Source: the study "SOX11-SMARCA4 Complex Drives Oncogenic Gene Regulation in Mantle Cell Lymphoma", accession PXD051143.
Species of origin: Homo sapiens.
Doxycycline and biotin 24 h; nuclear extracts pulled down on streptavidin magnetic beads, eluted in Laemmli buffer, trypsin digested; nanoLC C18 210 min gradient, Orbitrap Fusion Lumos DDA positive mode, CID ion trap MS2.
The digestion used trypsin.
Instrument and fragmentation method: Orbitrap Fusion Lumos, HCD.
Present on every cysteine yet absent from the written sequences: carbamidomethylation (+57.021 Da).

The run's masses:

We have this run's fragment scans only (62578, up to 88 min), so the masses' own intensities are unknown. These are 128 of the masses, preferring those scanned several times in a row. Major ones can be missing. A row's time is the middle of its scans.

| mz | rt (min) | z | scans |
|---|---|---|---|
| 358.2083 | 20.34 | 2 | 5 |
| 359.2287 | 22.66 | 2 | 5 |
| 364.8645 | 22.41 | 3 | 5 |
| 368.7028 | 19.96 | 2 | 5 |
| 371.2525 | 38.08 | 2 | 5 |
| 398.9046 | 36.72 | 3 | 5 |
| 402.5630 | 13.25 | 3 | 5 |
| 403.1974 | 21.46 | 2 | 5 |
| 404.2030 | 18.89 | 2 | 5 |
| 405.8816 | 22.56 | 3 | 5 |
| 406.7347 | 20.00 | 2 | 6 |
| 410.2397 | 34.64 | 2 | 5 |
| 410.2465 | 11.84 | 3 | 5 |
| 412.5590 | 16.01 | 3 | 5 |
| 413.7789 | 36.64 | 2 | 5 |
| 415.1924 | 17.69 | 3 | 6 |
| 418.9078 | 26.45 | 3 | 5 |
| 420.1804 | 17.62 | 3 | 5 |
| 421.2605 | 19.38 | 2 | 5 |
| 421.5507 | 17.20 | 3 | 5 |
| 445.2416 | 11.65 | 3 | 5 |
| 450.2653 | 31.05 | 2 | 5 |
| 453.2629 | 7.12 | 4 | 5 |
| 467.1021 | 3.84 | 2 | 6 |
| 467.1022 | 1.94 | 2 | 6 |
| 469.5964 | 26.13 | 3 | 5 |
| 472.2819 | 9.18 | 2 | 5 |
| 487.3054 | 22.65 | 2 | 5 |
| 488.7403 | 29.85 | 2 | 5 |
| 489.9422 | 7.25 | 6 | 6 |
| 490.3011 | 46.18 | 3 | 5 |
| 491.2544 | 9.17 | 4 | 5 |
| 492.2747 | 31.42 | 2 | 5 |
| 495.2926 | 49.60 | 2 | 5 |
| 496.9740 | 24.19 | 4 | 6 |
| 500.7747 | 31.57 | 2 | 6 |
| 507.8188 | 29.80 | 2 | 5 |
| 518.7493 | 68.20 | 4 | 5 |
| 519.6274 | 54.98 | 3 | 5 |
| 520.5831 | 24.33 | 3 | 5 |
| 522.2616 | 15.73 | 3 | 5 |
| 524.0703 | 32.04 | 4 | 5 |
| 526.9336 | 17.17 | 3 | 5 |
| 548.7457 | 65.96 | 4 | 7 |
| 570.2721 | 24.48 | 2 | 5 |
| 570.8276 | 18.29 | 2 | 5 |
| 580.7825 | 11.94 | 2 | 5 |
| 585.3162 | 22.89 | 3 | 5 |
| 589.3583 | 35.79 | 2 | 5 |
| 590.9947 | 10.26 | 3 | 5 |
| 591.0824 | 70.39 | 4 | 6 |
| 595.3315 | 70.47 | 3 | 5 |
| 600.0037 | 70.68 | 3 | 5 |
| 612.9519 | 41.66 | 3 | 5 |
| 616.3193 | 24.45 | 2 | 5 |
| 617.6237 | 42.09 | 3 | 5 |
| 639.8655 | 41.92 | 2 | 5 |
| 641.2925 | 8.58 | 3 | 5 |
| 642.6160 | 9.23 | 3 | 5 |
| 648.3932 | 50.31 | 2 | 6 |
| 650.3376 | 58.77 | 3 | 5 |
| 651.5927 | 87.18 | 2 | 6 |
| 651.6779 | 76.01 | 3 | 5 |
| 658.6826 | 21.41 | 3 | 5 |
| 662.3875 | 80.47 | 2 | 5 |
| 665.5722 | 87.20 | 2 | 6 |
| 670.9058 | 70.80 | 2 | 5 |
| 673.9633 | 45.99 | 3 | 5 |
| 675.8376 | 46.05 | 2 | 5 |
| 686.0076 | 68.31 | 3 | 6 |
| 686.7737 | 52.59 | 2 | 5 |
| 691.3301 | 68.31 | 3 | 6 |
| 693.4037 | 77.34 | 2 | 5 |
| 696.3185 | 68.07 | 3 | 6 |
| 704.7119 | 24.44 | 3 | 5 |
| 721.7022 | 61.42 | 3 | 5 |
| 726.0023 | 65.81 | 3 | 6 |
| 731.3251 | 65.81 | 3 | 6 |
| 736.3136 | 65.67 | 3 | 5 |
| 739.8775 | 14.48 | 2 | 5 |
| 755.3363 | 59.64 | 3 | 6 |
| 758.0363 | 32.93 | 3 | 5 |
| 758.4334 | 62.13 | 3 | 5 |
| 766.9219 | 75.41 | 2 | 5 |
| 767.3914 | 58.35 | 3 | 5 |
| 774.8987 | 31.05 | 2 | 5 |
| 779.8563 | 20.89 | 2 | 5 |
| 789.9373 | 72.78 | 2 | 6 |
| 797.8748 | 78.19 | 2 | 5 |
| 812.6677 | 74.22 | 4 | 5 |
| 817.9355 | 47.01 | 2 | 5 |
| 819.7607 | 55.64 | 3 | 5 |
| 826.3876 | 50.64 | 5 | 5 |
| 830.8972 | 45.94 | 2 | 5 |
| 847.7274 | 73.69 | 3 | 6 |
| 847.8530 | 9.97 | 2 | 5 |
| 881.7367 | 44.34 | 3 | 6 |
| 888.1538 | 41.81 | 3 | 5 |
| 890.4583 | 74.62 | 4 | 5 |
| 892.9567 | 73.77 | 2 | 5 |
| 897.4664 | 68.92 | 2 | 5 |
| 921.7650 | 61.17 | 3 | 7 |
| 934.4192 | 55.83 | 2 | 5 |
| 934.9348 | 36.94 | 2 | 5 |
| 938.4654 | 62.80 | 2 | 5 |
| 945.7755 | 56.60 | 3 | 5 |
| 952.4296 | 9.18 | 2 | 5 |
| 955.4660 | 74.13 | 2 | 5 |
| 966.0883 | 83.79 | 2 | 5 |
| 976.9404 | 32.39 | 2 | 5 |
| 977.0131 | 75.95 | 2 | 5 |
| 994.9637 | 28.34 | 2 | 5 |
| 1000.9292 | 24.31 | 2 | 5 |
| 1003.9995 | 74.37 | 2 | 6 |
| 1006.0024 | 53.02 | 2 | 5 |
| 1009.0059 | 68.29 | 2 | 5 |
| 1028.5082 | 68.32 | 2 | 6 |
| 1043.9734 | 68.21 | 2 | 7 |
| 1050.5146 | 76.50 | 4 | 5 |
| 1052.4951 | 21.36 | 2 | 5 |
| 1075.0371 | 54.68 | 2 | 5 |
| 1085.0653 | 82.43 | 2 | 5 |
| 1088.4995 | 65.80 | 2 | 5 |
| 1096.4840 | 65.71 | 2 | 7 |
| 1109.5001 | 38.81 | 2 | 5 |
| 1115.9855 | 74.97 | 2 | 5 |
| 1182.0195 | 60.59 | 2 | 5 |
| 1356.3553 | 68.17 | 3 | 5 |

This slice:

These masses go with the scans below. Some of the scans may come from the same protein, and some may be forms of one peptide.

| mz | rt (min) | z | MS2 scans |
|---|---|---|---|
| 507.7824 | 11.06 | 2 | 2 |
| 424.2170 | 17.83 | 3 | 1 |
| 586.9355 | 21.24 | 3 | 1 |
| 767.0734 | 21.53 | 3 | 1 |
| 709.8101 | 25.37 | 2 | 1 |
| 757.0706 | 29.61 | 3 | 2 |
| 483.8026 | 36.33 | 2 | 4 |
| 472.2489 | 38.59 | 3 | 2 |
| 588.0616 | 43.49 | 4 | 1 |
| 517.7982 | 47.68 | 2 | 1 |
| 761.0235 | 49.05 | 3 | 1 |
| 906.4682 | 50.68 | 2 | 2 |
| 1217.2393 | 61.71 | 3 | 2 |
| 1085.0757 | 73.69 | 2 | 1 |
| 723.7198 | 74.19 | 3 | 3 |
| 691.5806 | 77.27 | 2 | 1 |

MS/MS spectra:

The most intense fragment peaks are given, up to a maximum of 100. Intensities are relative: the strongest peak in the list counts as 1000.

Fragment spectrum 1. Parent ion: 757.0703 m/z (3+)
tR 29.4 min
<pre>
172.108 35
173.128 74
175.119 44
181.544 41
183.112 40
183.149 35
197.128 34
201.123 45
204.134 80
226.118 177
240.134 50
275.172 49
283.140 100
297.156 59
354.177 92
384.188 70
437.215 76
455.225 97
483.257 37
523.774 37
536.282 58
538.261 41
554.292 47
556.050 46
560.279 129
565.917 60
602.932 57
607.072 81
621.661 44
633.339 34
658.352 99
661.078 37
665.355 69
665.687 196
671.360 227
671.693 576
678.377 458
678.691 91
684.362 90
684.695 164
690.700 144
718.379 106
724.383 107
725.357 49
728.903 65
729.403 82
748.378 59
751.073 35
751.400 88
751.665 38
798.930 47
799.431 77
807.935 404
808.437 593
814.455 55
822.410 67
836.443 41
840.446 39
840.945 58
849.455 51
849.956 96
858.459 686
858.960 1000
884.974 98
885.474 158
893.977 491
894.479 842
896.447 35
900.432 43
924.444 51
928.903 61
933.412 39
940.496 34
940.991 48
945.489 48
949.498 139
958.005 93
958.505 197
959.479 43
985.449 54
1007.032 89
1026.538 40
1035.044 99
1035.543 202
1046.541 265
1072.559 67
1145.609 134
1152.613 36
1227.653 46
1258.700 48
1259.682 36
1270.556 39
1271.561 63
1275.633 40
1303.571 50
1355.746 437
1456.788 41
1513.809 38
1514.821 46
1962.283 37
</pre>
Best candidate: VTGPQATTGTPLVTMRPASQAGK
Chance of being right: 99%
Also possible: n/a
From: Host cell factor 1 (HCFC1, P51610)
Marked peaks:
| m/z | ion |
|---|---|
| 173.128 | a2 |
| 183.112 | b2-H2O |
| 201.123 | b2 |
| 204.134 | y2 |
| 240.134 | b3-H2O |
| 275.172 | y3 |
| 283.140 | GPQ internal |
| 297.156 | PQA internal |
| 354.177 | GPQA internal |
| 384.188 | TGPQ internal |
| 455.225 | PASQA internal |
| 483.257 | b5 |
| 523.774 | y10++ |
| 536.282 | b6-H2O |
| 554.292 | b6 |
| 658.352 | y7 |
| 671.360 | y20+++ |
| 678.377 | y13++ |
| 728.903 | y14++ |
| 729.403 | y14++ isotope |
| 751.073 | precursor-H2O+++ |
| 751.400 | precursor-NH3+++ |
| 798.930 | y16-H2O++ |
| 799.431 | y16-H2O++ isotope |
| 807.935 | y16++ |
| 808.437 | y16++ isotope |
| 814.455 | y8 |
| 849.455 | y17-H2O++ |
| 849.956 | y17-H2O++ isotope |
| 858.459 | y17++ |
| 858.960 | y17++ isotope |
| 884.974 | y18-H2O++ |
| 885.474 | y18-H2O++ isotope |
| 893.977 | y18++ |
| 894.479 | y18++ isotope |
| 896.447 | b10-H2O |
| 945.489 | y9 |
| 949.498 | y19-NH3++ |
| 958.005 | y19++ |
| 958.505 | y19++ isotope |
| 1026.538 | y21-NH3++ |
| 1035.044 | y21++ |
| 1035.543 | y21++ isotope |
| 1046.541 | y10 |
| 1145.609 | y11 |
| 1258.700 | y12 |
| 1355.746 | y13 |
| 1456.788 | y14 |
| 1513.809 | y15 |
| 1514.821 | y15 isotope |

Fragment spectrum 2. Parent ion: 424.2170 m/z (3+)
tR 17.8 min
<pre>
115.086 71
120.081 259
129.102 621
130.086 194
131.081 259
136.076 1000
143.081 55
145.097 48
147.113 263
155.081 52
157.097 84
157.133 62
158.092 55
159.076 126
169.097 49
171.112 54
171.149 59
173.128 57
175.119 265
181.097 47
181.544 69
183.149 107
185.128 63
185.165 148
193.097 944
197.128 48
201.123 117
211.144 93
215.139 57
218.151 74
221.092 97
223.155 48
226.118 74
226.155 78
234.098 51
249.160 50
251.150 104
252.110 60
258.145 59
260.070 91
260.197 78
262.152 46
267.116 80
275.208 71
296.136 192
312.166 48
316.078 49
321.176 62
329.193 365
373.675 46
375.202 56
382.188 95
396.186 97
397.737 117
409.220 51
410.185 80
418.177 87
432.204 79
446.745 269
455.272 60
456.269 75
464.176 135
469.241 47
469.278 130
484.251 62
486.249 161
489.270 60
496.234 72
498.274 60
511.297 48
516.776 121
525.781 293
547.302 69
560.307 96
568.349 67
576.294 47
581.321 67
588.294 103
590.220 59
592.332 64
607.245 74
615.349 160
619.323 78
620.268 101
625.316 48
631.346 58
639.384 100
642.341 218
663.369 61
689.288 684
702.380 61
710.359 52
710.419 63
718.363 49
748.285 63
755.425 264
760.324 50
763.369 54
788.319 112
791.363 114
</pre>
Best candidate: GYGTHLMNHLK
Chance of being right: 99%
Also possible: n/a
From: Histone acetyltransferase KAT2B (KAT2B, Q92831) (or a close relative)
Marked peaks:
| m/z | ion |
|---|---|
| 129.102 | y1-H2O |
| 130.086 | y1-NH3 |
| 136.076 | imm Y |
| 147.113 | y1 |
| 193.097 | a2 |
| 221.092 | b2 |
| 260.197 | y2 |
| 296.136 | GTH internal |
| 382.188 | HLM internal |
| 409.220 | GTHL internal |
| 446.745 | y7++ |
| 496.234 | HLMN internal |
| 511.297 | y4 |
| 516.776 | y9-H2O++ |
| 525.781 | y9++ |
| 625.316 | y5-NH3 |
| 642.341 | y5 |
| 755.425 | y6 |

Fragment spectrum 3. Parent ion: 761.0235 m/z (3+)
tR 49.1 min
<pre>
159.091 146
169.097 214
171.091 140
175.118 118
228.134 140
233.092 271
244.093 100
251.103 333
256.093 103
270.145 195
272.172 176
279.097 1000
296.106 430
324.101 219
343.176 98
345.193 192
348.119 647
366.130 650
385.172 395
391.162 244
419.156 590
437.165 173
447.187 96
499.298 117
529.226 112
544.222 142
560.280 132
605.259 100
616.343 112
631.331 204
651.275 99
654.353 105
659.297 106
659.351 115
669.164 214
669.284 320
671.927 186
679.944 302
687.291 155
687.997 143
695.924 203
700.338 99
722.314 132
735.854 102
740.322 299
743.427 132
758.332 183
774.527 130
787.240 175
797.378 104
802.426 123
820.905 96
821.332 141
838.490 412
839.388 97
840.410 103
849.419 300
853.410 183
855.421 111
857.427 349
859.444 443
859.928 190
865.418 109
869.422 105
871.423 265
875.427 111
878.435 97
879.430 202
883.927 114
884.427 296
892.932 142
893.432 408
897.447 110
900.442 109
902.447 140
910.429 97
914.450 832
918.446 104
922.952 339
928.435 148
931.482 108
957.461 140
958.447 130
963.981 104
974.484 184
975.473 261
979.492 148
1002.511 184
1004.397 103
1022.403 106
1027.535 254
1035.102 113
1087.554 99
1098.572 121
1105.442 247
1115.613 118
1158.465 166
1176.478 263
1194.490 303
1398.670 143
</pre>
Best candidate: CYLFGGLAN[+0.9840]DSEDPKNNIPR
Chance of being right: 80%
Also possible: something else (20%)
From: Host cell factor 1 (HCFC1, P51610), if the peptide is right
Marked peaks:
| m/z | ion |
|---|---|
| 175.118 | y1 |
| 272.172 | y2 |
| 296.106 | a2 |
| 324.101 | b2 |
| 499.298 | y4 |
| 700.338 | y12++ |
| 735.854 | y13++ |
| 820.905 | y15++ |
| 838.490 | y7 |
| 840.410 | y16-H2O++ |
| 849.419 | y16++ |
| 914.450 | y17-NH3++ |
| 922.952 | y17++ |
| 979.492 | y18++ |

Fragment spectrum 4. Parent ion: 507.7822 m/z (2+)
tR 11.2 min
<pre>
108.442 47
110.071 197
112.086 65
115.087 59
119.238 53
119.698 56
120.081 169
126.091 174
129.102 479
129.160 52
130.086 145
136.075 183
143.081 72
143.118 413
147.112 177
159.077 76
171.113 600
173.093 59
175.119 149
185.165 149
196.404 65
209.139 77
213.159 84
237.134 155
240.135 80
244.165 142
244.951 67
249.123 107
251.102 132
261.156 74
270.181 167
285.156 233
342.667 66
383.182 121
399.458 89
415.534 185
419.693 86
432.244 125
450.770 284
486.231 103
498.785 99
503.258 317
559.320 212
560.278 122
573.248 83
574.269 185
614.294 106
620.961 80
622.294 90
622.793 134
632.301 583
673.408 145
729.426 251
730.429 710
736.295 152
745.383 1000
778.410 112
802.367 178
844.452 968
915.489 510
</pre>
Best candidate: VAVLENQNK
Chance of being right: 99%
Also possible: n/a
From: Cyclic AMP-responsive element-binding protein 1 (CREB1, P16220) (or a close relative)
Marked peaks:
| m/z | ion |
|---|---|
| 129.102 | y1-H2O |
| 130.086 | y1-NH3 |
| 143.118 | a2 |
| 147.112 | y1 |
| 171.113 | b2 |
| 185.165 | VL-CO internal |
| 213.159 | VL internal |
| 261.156 | y2 |
| 270.181 | b3 |
| 486.231 | y4-NH3 |
| 503.258 | y4 |
| 614.294 | y5-H2O |
| 632.301 | y5 |
| 745.383 | y6 |
| 844.452 | y7 |
| 915.489 | y8 |

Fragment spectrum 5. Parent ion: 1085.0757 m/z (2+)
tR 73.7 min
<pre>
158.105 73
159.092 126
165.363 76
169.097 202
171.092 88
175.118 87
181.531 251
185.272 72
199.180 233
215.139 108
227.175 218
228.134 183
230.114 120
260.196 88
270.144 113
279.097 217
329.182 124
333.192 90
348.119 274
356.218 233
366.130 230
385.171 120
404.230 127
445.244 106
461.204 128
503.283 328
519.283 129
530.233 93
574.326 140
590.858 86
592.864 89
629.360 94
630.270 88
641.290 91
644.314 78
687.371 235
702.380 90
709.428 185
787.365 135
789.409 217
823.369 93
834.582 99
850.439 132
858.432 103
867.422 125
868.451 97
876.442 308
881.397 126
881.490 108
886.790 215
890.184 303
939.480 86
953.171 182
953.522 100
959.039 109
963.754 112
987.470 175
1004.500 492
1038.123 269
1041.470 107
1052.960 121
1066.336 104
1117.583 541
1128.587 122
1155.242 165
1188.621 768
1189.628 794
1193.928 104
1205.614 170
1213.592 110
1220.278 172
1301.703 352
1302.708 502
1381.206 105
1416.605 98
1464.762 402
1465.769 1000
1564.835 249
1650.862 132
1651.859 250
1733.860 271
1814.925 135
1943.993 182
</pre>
Best candidate: IIEYSVYLAIQSSQAGGELK
Chance of being right: 99%
Also possible: n/a
From: Host cell factor 1 (HCFC1, P51610)
Marked peaks:
| m/z | ion |
|---|---|
| 199.180 | a2 |
| 227.175 | b2 |
| 260.196 | y2 |
| 329.182 | IQS internal |
| 356.218 | b3 |
| 503.283 | y5 |
| 519.283 | b4 |
| 687.371 | b6-H2O |
| 702.380 | y7 |
| 789.409 | y8 |
| 850.439 | b7-H2O |
| 858.432 | y9-H2O |
| 868.451 | b7 |
| 876.442 | y9 |
| 987.470 | y10-NH3 |
| 1004.500 | y10 |
| 1117.583 | y11 |
| 1188.621 | y12 |
| 1189.628 | y12 isotope |
| 1301.703 | y13 |
| 1302.708 | y13 isotope |
| 1464.762 | y14 |
| 1650.862 | y16 |
| 1651.859 | y16 isotope |

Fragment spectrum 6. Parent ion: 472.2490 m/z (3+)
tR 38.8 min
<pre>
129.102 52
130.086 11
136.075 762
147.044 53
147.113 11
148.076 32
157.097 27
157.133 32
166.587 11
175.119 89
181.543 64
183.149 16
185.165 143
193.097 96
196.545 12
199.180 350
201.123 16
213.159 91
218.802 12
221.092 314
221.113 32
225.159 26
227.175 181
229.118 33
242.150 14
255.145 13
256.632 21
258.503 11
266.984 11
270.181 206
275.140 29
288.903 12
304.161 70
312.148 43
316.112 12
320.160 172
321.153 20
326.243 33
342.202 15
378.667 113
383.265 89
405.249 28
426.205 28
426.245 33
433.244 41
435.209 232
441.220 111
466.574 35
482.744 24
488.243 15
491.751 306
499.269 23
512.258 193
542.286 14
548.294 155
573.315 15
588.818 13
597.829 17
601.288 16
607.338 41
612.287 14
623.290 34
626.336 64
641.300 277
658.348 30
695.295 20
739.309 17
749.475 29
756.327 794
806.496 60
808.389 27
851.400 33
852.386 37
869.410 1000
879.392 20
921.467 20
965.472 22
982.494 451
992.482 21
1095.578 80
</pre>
Best candidate: YGVIILDEAHER
Chance of being right: 99%
Also possible: n/a
From: ATP-dependent RNA helicase DHX15 (DHX15, O43143)
Marked peaks:
| m/z | ion |
|---|---|
| 129.102 | GV-CO internal |
| 136.075 | imm Y |
| 157.097 | GV internal |
| 175.119 | y1 |
| 185.165 | VI-CO internal |
| 193.097 | a2 |
| 199.180 | II-CO internal |
| 201.123 | LD-CO internal |
| 213.159 | VI internal |
| 221.092 | b2 |
| 221.113 | y3++ |
| 227.175 | II internal |
| 229.118 | LD internal |
| 256.632 | y4++ |
| 270.181 | GVI internal |
| 304.161 | y2 |
| 312.148 | y5-H2O++ |
| 316.112 | DEA internal |
| 320.160 | b3 |
| 321.153 | y5++ |
| 326.243 | VII internal |
| 342.202 | ILD internal |
| 378.667 | y6++ |
| 383.265 | GVII internal |
| 405.249 | a4 |
| 426.205 | y7-H2O++ |
| 433.244 | b4 |
| 435.209 | y7++ |
| 441.220 | y3 |
| 466.574 | precursor-NH3+++ |
| 482.744 | y8-H2O++ |
| 491.751 | y8++ |
| 512.258 | y4 |
| 548.294 | y9++ |
| 588.818 | y10-H2O++ |
| 597.829 | y10++ |
| 623.290 | y5-H2O |
| 626.336 | y11++ |
| 641.300 | y5 |
| 756.327 | y6 |
| 851.400 | y7-H2O |
| 852.386 | y7-NH3 |
| 869.410 | y7 |
| 965.472 | y8-NH3 |
| 982.494 | y8 |
| 1095.578 | y9 |

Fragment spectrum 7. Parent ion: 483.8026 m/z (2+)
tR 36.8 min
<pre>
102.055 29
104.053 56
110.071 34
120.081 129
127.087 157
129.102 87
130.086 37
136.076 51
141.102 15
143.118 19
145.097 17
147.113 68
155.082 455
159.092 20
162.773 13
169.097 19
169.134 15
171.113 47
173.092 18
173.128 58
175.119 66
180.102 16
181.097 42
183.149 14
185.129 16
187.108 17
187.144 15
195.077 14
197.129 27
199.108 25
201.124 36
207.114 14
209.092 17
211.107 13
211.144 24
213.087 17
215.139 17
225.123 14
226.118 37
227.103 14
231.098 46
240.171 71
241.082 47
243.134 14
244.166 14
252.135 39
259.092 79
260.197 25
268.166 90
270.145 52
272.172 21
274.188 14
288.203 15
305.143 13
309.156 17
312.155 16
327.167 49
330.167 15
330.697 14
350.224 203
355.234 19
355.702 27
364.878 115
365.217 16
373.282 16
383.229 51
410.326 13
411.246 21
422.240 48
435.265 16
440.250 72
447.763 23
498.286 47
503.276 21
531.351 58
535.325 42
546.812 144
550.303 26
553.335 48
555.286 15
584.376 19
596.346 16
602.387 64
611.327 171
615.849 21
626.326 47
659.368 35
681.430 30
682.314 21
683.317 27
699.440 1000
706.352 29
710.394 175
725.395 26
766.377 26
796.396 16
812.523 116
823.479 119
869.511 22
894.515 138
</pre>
Best candidate: GPLPAGTILK
Chance of being right: 99%
Also possible: n/a
From: Host cell factor 1 (HCFC1, P51610)
Marked peaks:
| m/z | ion |
|---|---|
| 127.087 | a2 |
| 129.102 | y1-H2O |
| 130.086 | y1-NH3 |
| 141.102 | PA-CO internal |
| 147.113 | y1 |
| 155.082 | b2 |
| 169.097 | PA internal |
| 183.149 | PL-CO internal |
| 187.144 | TI-CO internal |
| 197.129 | TI-H2O internal |
| 211.144 | PL internal |
| 215.139 | TI internal |
| 226.118 | PAG internal |
| 240.171 | a3 |
| 260.197 | y2 |
| 268.166 | b3 |
| 327.167 | PAGT internal |
| 350.224 | y7++ |
| 365.217 | b4 |
| 373.282 | y3 |
| 440.250 | PAGTI internal |
| 531.351 | y5 |
| 553.335 | PAGTIL internal |
| 584.376 | y6-H2O |
| 602.387 | y6 |
| 681.430 | y7-H2O |
| 699.440 | y7 |
| 812.523 | y8 |

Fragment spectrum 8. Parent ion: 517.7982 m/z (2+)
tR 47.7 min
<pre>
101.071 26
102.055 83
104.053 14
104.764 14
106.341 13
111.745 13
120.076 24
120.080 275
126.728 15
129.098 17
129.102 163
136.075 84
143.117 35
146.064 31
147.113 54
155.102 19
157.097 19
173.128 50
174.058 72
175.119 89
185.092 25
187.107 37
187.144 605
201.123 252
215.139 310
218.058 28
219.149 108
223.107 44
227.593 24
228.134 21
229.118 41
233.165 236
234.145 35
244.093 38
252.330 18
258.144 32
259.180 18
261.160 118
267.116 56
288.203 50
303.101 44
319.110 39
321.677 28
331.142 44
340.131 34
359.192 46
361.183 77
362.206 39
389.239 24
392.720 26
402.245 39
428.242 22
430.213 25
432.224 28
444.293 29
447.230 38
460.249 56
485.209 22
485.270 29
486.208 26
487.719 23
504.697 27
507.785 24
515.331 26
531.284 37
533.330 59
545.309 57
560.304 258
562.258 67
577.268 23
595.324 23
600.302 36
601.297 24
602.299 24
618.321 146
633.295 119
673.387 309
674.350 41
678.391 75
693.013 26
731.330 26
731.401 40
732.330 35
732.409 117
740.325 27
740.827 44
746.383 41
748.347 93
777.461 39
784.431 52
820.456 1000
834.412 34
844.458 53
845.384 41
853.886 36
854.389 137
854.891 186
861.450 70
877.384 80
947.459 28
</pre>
Best candidate: TLFIGNLEK
Chance of being right: 99%
Also possible: n/a
From: Msx2-interacting protein (SPEN, Q96T58)
Marked peaks:
| m/z | ion |
|---|---|
| 102.055 | imm E |
| 120.080 | imm F |
| 129.102 | y1-H2O |
| 147.113 | y1 |
| 187.144 | a2 |
| 215.139 | b2 |
| 258.144 | y2-H2O |
| 362.206 | b3 |
| 389.239 | y3 |
| 432.224 | FIGN internal |
| 485.270 | y4-H2O |
| 560.304 | y5 |
| 673.387 | y6 |
| 820.456 | y7 |
Another precursor seems to contribute: DISSSLNSLADSNAR, 3+, precursor 517.25. Ions: y1 175.119, b2 229.118, y4 447.230, y5 562.258, y6 633.295, y9 947.459

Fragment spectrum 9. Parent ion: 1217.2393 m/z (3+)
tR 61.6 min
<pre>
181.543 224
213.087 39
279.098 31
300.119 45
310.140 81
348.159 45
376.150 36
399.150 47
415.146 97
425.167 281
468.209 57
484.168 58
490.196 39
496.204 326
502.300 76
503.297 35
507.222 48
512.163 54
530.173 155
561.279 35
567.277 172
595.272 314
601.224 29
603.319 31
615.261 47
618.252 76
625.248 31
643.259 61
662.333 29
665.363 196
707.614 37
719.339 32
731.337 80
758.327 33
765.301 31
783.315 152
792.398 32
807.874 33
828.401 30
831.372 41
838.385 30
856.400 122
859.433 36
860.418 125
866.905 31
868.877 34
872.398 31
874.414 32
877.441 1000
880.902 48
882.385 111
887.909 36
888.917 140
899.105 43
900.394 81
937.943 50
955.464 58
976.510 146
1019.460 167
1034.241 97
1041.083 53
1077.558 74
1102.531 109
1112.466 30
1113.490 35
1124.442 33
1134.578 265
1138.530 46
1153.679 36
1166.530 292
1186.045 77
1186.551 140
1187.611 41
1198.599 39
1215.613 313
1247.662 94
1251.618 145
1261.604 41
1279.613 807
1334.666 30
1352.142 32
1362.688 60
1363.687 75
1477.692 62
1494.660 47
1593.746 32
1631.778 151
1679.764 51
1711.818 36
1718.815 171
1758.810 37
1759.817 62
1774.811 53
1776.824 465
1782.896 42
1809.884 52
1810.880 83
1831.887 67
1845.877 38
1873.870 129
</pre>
Best candidate: GTNVM[+15.9949]VTHYFLPPDDAVPSDDDLGTVPDYNQLK
Chance of being right: 99%
Also possible: n/a
From: Host cell factor 1 (HCFC1, P51610)
Marked peaks:
| m/z | ion |
|---|---|
| 213.087 | PD internal |
| 279.098 | DY internal |
| 300.119 | PSD internal |
| 310.140 | PPD internal |
| 348.159 | M[+15.9949]VT internal |
| 376.150 | PDY internal |
| 399.150 | PDDA internal |
| 415.146 | PSDD internal |
| 425.167 | PPDD internal |
| 490.196 | PDYN internal |
| 496.204 | PPDDA internal |
| 502.300 | y4 |
| 530.173 | PSDDD internal |
| 561.279 | HYFL internal |
| 595.272 | PPDDAV internal |
| 618.252 | PDYNQ internal |
| 643.259 | PSDDDL internal |
| 665.363 | y5 |
| 719.339 | b7 |
| 731.337 | PDYNQL internal |
| 792.398 | b8-CH4SO |
| 828.401 | a8 |
| 838.385 | b8-H2O |
| 856.400 | b8 |
| 859.433 | y7-H2O |
| 860.418 | y7-NH3 |
| 877.441 | y7 |
| 887.909 | b16++ |
| 888.917 | y16++ |
| 955.464 | b9-CH4SO |
| 976.510 | y8 |
| 1019.460 | b9 |
| 1077.558 | y9 |
| 1102.531 | b10-CH4SO |
| 1134.578 | y10 |
| 1138.530 | a10 |
| 1166.530 | b10 |
| 1186.045 | y22++ |
| 1186.551 | y22++ isotope |
| 1215.613 | b11-CH4SO |
| 1247.662 | y11 |
| 1251.618 | a11 |
| 1261.604 | b11-H2O |
| 1279.613 | b11 |
| 1362.688 | y12 |
| 1363.687 | y12 isotope |
| 1679.764 | y15 |
| 1758.810 | y16-H2O |
| 1759.817 | y16-H2O isotope |
| 1774.811 | b16 |
| 1776.824 | y16 |
| 1809.884 | b17-CH4SO |
| 1810.880 | b17-CH4SO isotope |
| 1845.877 | a17 |
| 1873.870 | b17 |

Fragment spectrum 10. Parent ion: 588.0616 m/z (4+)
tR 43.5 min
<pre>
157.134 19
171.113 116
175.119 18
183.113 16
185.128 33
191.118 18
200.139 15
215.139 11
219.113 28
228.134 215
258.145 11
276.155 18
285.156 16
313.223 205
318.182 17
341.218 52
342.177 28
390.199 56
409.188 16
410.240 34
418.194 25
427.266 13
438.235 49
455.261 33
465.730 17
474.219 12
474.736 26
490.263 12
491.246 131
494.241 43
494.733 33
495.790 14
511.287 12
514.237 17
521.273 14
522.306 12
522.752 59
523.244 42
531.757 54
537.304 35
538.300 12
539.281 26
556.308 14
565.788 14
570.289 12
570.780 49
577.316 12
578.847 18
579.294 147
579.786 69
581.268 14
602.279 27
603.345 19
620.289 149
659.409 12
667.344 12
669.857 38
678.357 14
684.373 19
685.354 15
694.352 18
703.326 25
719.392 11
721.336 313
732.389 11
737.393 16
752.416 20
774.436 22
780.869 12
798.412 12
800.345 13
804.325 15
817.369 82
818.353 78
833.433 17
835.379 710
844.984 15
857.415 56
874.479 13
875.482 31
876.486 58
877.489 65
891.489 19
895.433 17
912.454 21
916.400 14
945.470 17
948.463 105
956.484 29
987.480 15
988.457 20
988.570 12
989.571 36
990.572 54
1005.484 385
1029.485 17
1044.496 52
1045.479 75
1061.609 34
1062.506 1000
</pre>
Best candidate: KPPFEKPSIEQGVNNFVQYK
Chance of being right: 90%
Also possible: n/a
From: Histone acetyltransferase KAT2B (KAT2B, Q92831)
Marked peaks:
| m/z | ion |
|---|---|
| 438.235 | y3 |
| 537.304 | y4 |
| 577.316 | b10++ |
| 667.344 | y5-NH3 |
| 669.857 | b12++ |
| 684.373 | y5 |
| 719.392 | b13++ |
| 798.412 | y6 |
| 833.433 | b15++ |
| 895.433 | y7-NH3 |
| 912.454 | y7 |

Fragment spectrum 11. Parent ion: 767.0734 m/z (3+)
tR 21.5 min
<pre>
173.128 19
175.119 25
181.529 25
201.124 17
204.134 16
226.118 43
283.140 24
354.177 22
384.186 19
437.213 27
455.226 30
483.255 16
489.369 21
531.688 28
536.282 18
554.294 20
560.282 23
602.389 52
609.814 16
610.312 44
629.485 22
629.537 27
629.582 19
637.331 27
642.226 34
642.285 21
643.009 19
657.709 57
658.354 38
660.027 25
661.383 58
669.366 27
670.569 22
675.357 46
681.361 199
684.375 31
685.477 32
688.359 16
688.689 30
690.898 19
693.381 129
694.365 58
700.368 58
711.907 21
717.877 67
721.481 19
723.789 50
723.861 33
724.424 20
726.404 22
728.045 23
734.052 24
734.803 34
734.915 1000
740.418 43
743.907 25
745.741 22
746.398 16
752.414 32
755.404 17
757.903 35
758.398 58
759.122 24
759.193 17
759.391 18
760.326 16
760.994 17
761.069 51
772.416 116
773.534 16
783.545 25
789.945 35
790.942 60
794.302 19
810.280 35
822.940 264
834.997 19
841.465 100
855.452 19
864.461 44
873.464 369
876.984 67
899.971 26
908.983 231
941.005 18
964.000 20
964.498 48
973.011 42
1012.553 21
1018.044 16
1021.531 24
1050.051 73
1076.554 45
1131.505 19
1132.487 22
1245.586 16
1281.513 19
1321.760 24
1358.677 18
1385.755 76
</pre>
Against scan 1, this peptide measures about 30.01 Da heavier. Shared peaks include scan 1's b2, b5, b6, y2 and y7. Shifted by that mass, divided by the ion's charge: that scan's y10 to 1076.554, y13 to 1385.755, y13++ to 693.381, y14++ to 743.907, y16++ to 822.940.
Best candidate: VTGPQATTGTPLVTM[+15.9949]R[+14.0157]PASQAGK
Chance of being right: 85%
Also possible: something else (15%)
From: Host cell factor 1 (HCFC1, P51610)
Marked peaks:
| m/z | ion |
|---|---|
| 173.128 | a2 |
| 201.124 | b2 |
| 204.134 | y2 |
| 226.118 | PQ internal |
| 283.140 | GPQ internal |
| 354.177 | GPQA internal |
| 384.186 | TGPQ internal |
| 455.226 | PASQA internal |
| 483.255 | b5 |
| 536.282 | b6-H2O |
| 554.294 | b6 |
| 637.331 | b7-H2O |
| 658.354 | y7 |
| 661.383 | y13-CH4SO++ |
| 681.361 | y20+++ |
| 684.375 | y13-H2O++ |
| 693.381 | y13++ |
| 700.368 | y21+++ |
| 711.907 | y14-CH4SO++ |
| 734.052 | y22+++ |
| 740.418 | y15-CH4SO++ |
| 743.907 | y14++ |
| 745.741 | precursor-CH4SO+++ |
| 761.069 | precursor-H2O+++ |
| 772.416 | y15++ |
| 790.942 | y16-CH4SO++ |
| 822.940 | y16++ |
| 841.465 | y17-CH4SO++ |
| 864.461 | y17-H2O++ |
| 873.464 | y17++ |
| 876.984 | y18-CH4SO++ |
| 899.971 | y18-H2O++ |
| 908.983 | y18++ |
| 964.000 | y19-H2O++ |
| 964.498 | y19-NH3++ |
| 973.011 | y19++ |
| 1012.553 | y10-CH4SO |
| 1018.044 | y21-CH4SO++ |
| 1021.531 | y20++ |
| 1050.051 | y21++ |
| 1076.554 | y10 |
| 1321.760 | y13-CH4SO |
| 1385.755 | y13 |

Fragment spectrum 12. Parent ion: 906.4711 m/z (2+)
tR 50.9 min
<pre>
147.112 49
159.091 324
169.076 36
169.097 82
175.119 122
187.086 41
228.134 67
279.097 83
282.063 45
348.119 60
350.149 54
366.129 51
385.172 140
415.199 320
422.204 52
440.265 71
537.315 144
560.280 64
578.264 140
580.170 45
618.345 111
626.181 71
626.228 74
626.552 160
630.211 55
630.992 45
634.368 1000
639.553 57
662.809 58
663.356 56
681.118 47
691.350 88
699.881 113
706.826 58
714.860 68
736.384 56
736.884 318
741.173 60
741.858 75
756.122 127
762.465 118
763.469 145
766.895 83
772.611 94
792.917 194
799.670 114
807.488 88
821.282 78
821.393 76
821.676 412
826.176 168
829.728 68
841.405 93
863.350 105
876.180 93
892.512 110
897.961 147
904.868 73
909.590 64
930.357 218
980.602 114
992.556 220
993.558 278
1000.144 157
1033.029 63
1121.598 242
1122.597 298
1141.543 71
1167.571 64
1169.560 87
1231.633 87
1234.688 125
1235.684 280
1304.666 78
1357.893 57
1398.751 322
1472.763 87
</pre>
Best candidate: DLWYLETEKPPPPAR
Chance of being right: 99%
Also possible: n/a
From: Host cell factor 1 (HCFC1, P51610)
Marked peaks:
| m/z | ion |
|---|---|
| 159.091 | imm W |
| 175.119 | y1 |
| 415.199 | b3 |
| 440.265 | y4 |
| 537.315 | y5 |
| 578.264 | b4 |
| 634.368 | y6 |
| 663.356 | a5 |
| 691.350 | b5 |
| 762.465 | y7 |
| 897.961 | precursor-NH3++ |
| 992.556 | y9 |
| 1121.598 | y10 |
| 1122.597 | y10 isotope |
| 1234.688 | y11 |

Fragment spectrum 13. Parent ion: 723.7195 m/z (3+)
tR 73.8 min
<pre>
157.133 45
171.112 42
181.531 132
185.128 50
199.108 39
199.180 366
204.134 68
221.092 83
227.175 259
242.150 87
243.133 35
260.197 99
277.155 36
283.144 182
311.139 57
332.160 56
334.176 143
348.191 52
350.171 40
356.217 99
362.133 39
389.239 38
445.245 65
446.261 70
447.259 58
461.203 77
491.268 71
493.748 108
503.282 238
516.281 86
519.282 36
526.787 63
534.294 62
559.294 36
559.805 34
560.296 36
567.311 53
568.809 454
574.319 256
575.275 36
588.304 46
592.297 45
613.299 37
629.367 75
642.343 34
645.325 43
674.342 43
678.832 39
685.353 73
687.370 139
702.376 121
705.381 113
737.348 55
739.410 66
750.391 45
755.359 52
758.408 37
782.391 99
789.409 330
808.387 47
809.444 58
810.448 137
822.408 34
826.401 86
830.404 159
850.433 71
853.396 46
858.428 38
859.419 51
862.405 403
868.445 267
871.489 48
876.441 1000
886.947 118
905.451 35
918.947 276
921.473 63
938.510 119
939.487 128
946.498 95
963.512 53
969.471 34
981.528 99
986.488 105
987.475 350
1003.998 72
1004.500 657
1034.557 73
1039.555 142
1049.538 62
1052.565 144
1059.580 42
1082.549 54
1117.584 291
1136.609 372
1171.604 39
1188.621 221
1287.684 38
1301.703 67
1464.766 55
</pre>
Same neutral mass as scan 5, in a different charge state and at about the same time. Recurring here: that scan's y7, y8, y9, y10, y11, y12, y13 and y14.
Best candidate: IIEYSVYLAIQSSQAGGELK
Chance of being right: 99%
Also possible: n/a
From: Host cell factor 1 (HCFC1, P51610)
Marked peaks:
| m/z | ion |
|---|---|
| 157.133 | LA-CO internal |
| 185.128 | LA internal |
| 199.180 | a2 |
| 227.175 | b2 |
| 242.150 | IQ internal |
| 243.133 | IE internal |
| 260.197 | y2 |
| 277.155 | YL internal |
| 332.160 | YSV-H2O internal |
| 348.191 | YLA internal |
| 350.171 | YSV internal |
| 356.217 | b3 |
| 389.239 | y3 |
| 446.261 | y4 |
| 493.748 | y10-H2O++ |
| 503.282 | y5 |
| 519.282 | b4 |
| 559.294 | y11++ |
| 574.319 | y6 |
| 588.304 | b5-H2O |
| 685.353 | y7-NH3 |
| 687.370 | b6-H2O |
| 702.376 | y7 |
| 705.381 | b6 |
| 789.409 | y8 |
| 850.433 | b7-H2O |
| 858.428 | y9-H2O |
| 859.419 | y9-NH3 |
| 868.445 | b7 |
| 876.441 | y9 |
| 963.512 | b8-H2O |
| 981.528 | b8 |
| 986.488 | y10-H2O |
| 987.475 | y10-NH3 |
| 1004.500 | y10 |
| 1034.557 | b9-H2O |
| 1052.565 | b9 |
| 1117.584 | y11 |
| 1171.604 | y12-NH3 |
| 1188.621 | y12 |
| 1301.703 | y13 |
| 1464.766 | y14 |
Another precursor seems to contribute: YGIICM[+15.9949]EDLIHEIYTVGK, 3+, precursor 724.02. Ions: y2 204.134, b2 221.092, b3 334.176, b4 447.259, y5 567.311, y7 809.444, y8 946.498, y9 1059.580

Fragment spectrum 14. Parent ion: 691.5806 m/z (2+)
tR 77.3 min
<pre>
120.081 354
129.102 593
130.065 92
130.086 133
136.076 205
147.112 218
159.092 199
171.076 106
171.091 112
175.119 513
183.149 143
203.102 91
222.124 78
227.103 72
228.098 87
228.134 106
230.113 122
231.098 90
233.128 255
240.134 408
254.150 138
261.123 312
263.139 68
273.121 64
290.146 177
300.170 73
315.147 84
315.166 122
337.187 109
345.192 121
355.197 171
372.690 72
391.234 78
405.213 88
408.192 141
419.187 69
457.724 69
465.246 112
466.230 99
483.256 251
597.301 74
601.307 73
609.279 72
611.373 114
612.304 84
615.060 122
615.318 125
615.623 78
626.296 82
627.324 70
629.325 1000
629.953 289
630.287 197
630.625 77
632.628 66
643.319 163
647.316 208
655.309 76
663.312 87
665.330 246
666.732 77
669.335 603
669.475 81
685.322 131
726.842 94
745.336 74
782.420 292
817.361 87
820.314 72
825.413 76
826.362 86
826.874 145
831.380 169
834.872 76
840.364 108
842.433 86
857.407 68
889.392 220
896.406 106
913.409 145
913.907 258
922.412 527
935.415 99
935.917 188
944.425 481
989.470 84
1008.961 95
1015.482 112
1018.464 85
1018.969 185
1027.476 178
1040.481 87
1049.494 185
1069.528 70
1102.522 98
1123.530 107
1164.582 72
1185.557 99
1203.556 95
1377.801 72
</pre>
Best candidate: no reliable match

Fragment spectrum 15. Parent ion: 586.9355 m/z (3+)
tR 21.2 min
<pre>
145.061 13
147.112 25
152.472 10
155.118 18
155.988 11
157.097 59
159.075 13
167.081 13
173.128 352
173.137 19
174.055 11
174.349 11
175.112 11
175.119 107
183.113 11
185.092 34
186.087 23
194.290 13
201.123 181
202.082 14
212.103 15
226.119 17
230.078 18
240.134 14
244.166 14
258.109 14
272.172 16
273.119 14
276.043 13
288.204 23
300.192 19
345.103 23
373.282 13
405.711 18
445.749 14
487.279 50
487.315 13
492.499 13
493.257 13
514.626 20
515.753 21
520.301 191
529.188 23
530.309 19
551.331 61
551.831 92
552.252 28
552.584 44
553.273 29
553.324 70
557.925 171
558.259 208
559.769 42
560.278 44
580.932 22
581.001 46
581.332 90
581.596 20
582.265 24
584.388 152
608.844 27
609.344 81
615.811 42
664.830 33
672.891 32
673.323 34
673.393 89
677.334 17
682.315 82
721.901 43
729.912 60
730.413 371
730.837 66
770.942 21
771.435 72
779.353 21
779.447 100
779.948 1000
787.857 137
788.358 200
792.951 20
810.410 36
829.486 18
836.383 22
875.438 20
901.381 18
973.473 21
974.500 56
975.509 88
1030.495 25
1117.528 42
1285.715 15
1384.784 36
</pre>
Best candidate: SPNDDISGYKENYTR
Chance of being right: 99%
Also possible: n/a
From: Histone acetyltransferase KAT2B (KAT2B, Q92831)
Marked peaks:
| m/z | ion |
|---|---|
| 157.097 | a2 |
| 167.081 | b2-H2O |
| 175.119 | y1 |
| 185.092 | b2 |
| 405.711 | y6++ |
| 515.753 | y8++ |
| 529.188 | b5 |
| 553.273 | y4 |
| 557.925 | y14+++ |
| 558.259 | y14+++ isotope |
| 580.932 | precursor-H2O+++ |
| 615.811 | y10++ |
| 673.323 | y11++ |
| 682.315 | y5 |
| 730.837 | y12++ |
| 787.857 | y13++ |
| 788.358 | y13++ isotope |
| 810.410 | y6 |
| 836.383 | y14++ |
| 973.473 | y7 |
| 1030.495 | y8 |
| 1117.528 | y9 |

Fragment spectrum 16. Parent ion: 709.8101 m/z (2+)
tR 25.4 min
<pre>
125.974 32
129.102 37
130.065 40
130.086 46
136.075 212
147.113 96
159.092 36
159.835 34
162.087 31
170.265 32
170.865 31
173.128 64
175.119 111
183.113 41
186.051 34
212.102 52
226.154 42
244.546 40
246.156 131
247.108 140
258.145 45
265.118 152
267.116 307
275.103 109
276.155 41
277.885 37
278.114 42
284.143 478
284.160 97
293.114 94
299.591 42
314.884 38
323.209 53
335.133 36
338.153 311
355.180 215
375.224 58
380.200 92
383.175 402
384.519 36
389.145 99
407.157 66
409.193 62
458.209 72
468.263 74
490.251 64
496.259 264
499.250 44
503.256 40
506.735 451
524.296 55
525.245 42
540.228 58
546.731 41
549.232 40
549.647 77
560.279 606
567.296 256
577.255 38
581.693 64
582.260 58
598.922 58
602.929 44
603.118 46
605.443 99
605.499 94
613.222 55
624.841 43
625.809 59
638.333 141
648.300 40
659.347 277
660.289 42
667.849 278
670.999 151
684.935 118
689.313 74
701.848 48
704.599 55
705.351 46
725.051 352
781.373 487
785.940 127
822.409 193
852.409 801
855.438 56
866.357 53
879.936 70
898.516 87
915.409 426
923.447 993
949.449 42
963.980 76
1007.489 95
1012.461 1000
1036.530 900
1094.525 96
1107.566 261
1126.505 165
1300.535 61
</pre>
Best candidate: EYNPPESEYYK
Chance of being right: 98%
Also possible: n/a
From: Histone acetyltransferase KAT2B (KAT2B, Q92831)
Marked peaks:
| m/z | ion |
|---|---|
| 129.102 | y1-H2O |
| 130.086 | y1-NH3 |
| 136.075 | imm Y |
| 147.113 | y1 |
| 265.118 | a2 |
| 275.103 | b2-H2O |
| 293.114 | b2 |
| 389.145 | b3-H2O |
| 407.157 | b3 |
| 458.209 | y7++ |
| 506.735 | y8++ |
| 540.228 | PPESE internal |
| 689.313 | y5 |
| 915.409 | y7 |
| 1012.461 | y8 |
| 1126.505 | y9 |

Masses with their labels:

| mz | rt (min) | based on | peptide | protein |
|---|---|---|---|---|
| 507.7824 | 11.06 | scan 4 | VAVLENQNK | CREB1 (or a close relative) |
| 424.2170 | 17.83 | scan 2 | GYGTHLMNHLK | KAT2B (or a close relative) |
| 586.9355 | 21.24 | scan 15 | SPNDDISGYKENYTR | KAT2B |
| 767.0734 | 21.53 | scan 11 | VTGPQATTGTPLVTM[+15.9949]R[+14.0157]PASQAGK | HCFC1 |
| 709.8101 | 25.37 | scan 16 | EYNPPESEYYK | KAT2B |
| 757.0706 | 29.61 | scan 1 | VTGPQATTGTPLVTMRPASQAGK | HCFC1 |
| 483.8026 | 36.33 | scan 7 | GPLPAGTILK | HCFC1 |
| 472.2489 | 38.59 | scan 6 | YGVIILDEAHER | DHX15 |
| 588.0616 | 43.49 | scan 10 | KPPFEKPSIEQGVNNFVQYK | KAT2B |
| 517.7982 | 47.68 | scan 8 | TLFIGNLEK | SPEN |
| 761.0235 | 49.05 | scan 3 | CYLFGGLAN[+0.9840]DSEDPKNNIPR (uncertain) | HCFC1, if the peptide is right |
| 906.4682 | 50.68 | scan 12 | DLWYLETEKPPPPAR | HCFC1 |
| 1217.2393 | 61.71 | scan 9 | GTNVM[+15.9949]VTHYFLPPDDAVPSDDDLGTVPDYNQLK | HCFC1 |
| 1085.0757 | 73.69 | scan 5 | IIEYSVYLAIQSSQAGGELK | HCFC1 |
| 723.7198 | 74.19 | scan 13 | IIEYSVYLAIQSSQAGGELK | HCFC1 |
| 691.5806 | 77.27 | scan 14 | unknown | - |

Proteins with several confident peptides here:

- Scans 1, 5, 7, 9, 11, 12 and 13: 5 peptides of Host cell factor 1 (HCFC1, P51610). These scans cover residues 355-369, 489-511, 714-723, 1820-1852 and 1920-1939 of its 2035 residues. Scan 3 may belong here too.
- Scans 2, 10, 15 and 16: 4 peptides of Histone acetyltransferase KAT2B (KAT2B, Q92831). These scans cover residues 213-232, 270-284, 584-594 and 801-811 of its 832 residues. 1 of the peptides could also come from a close relative.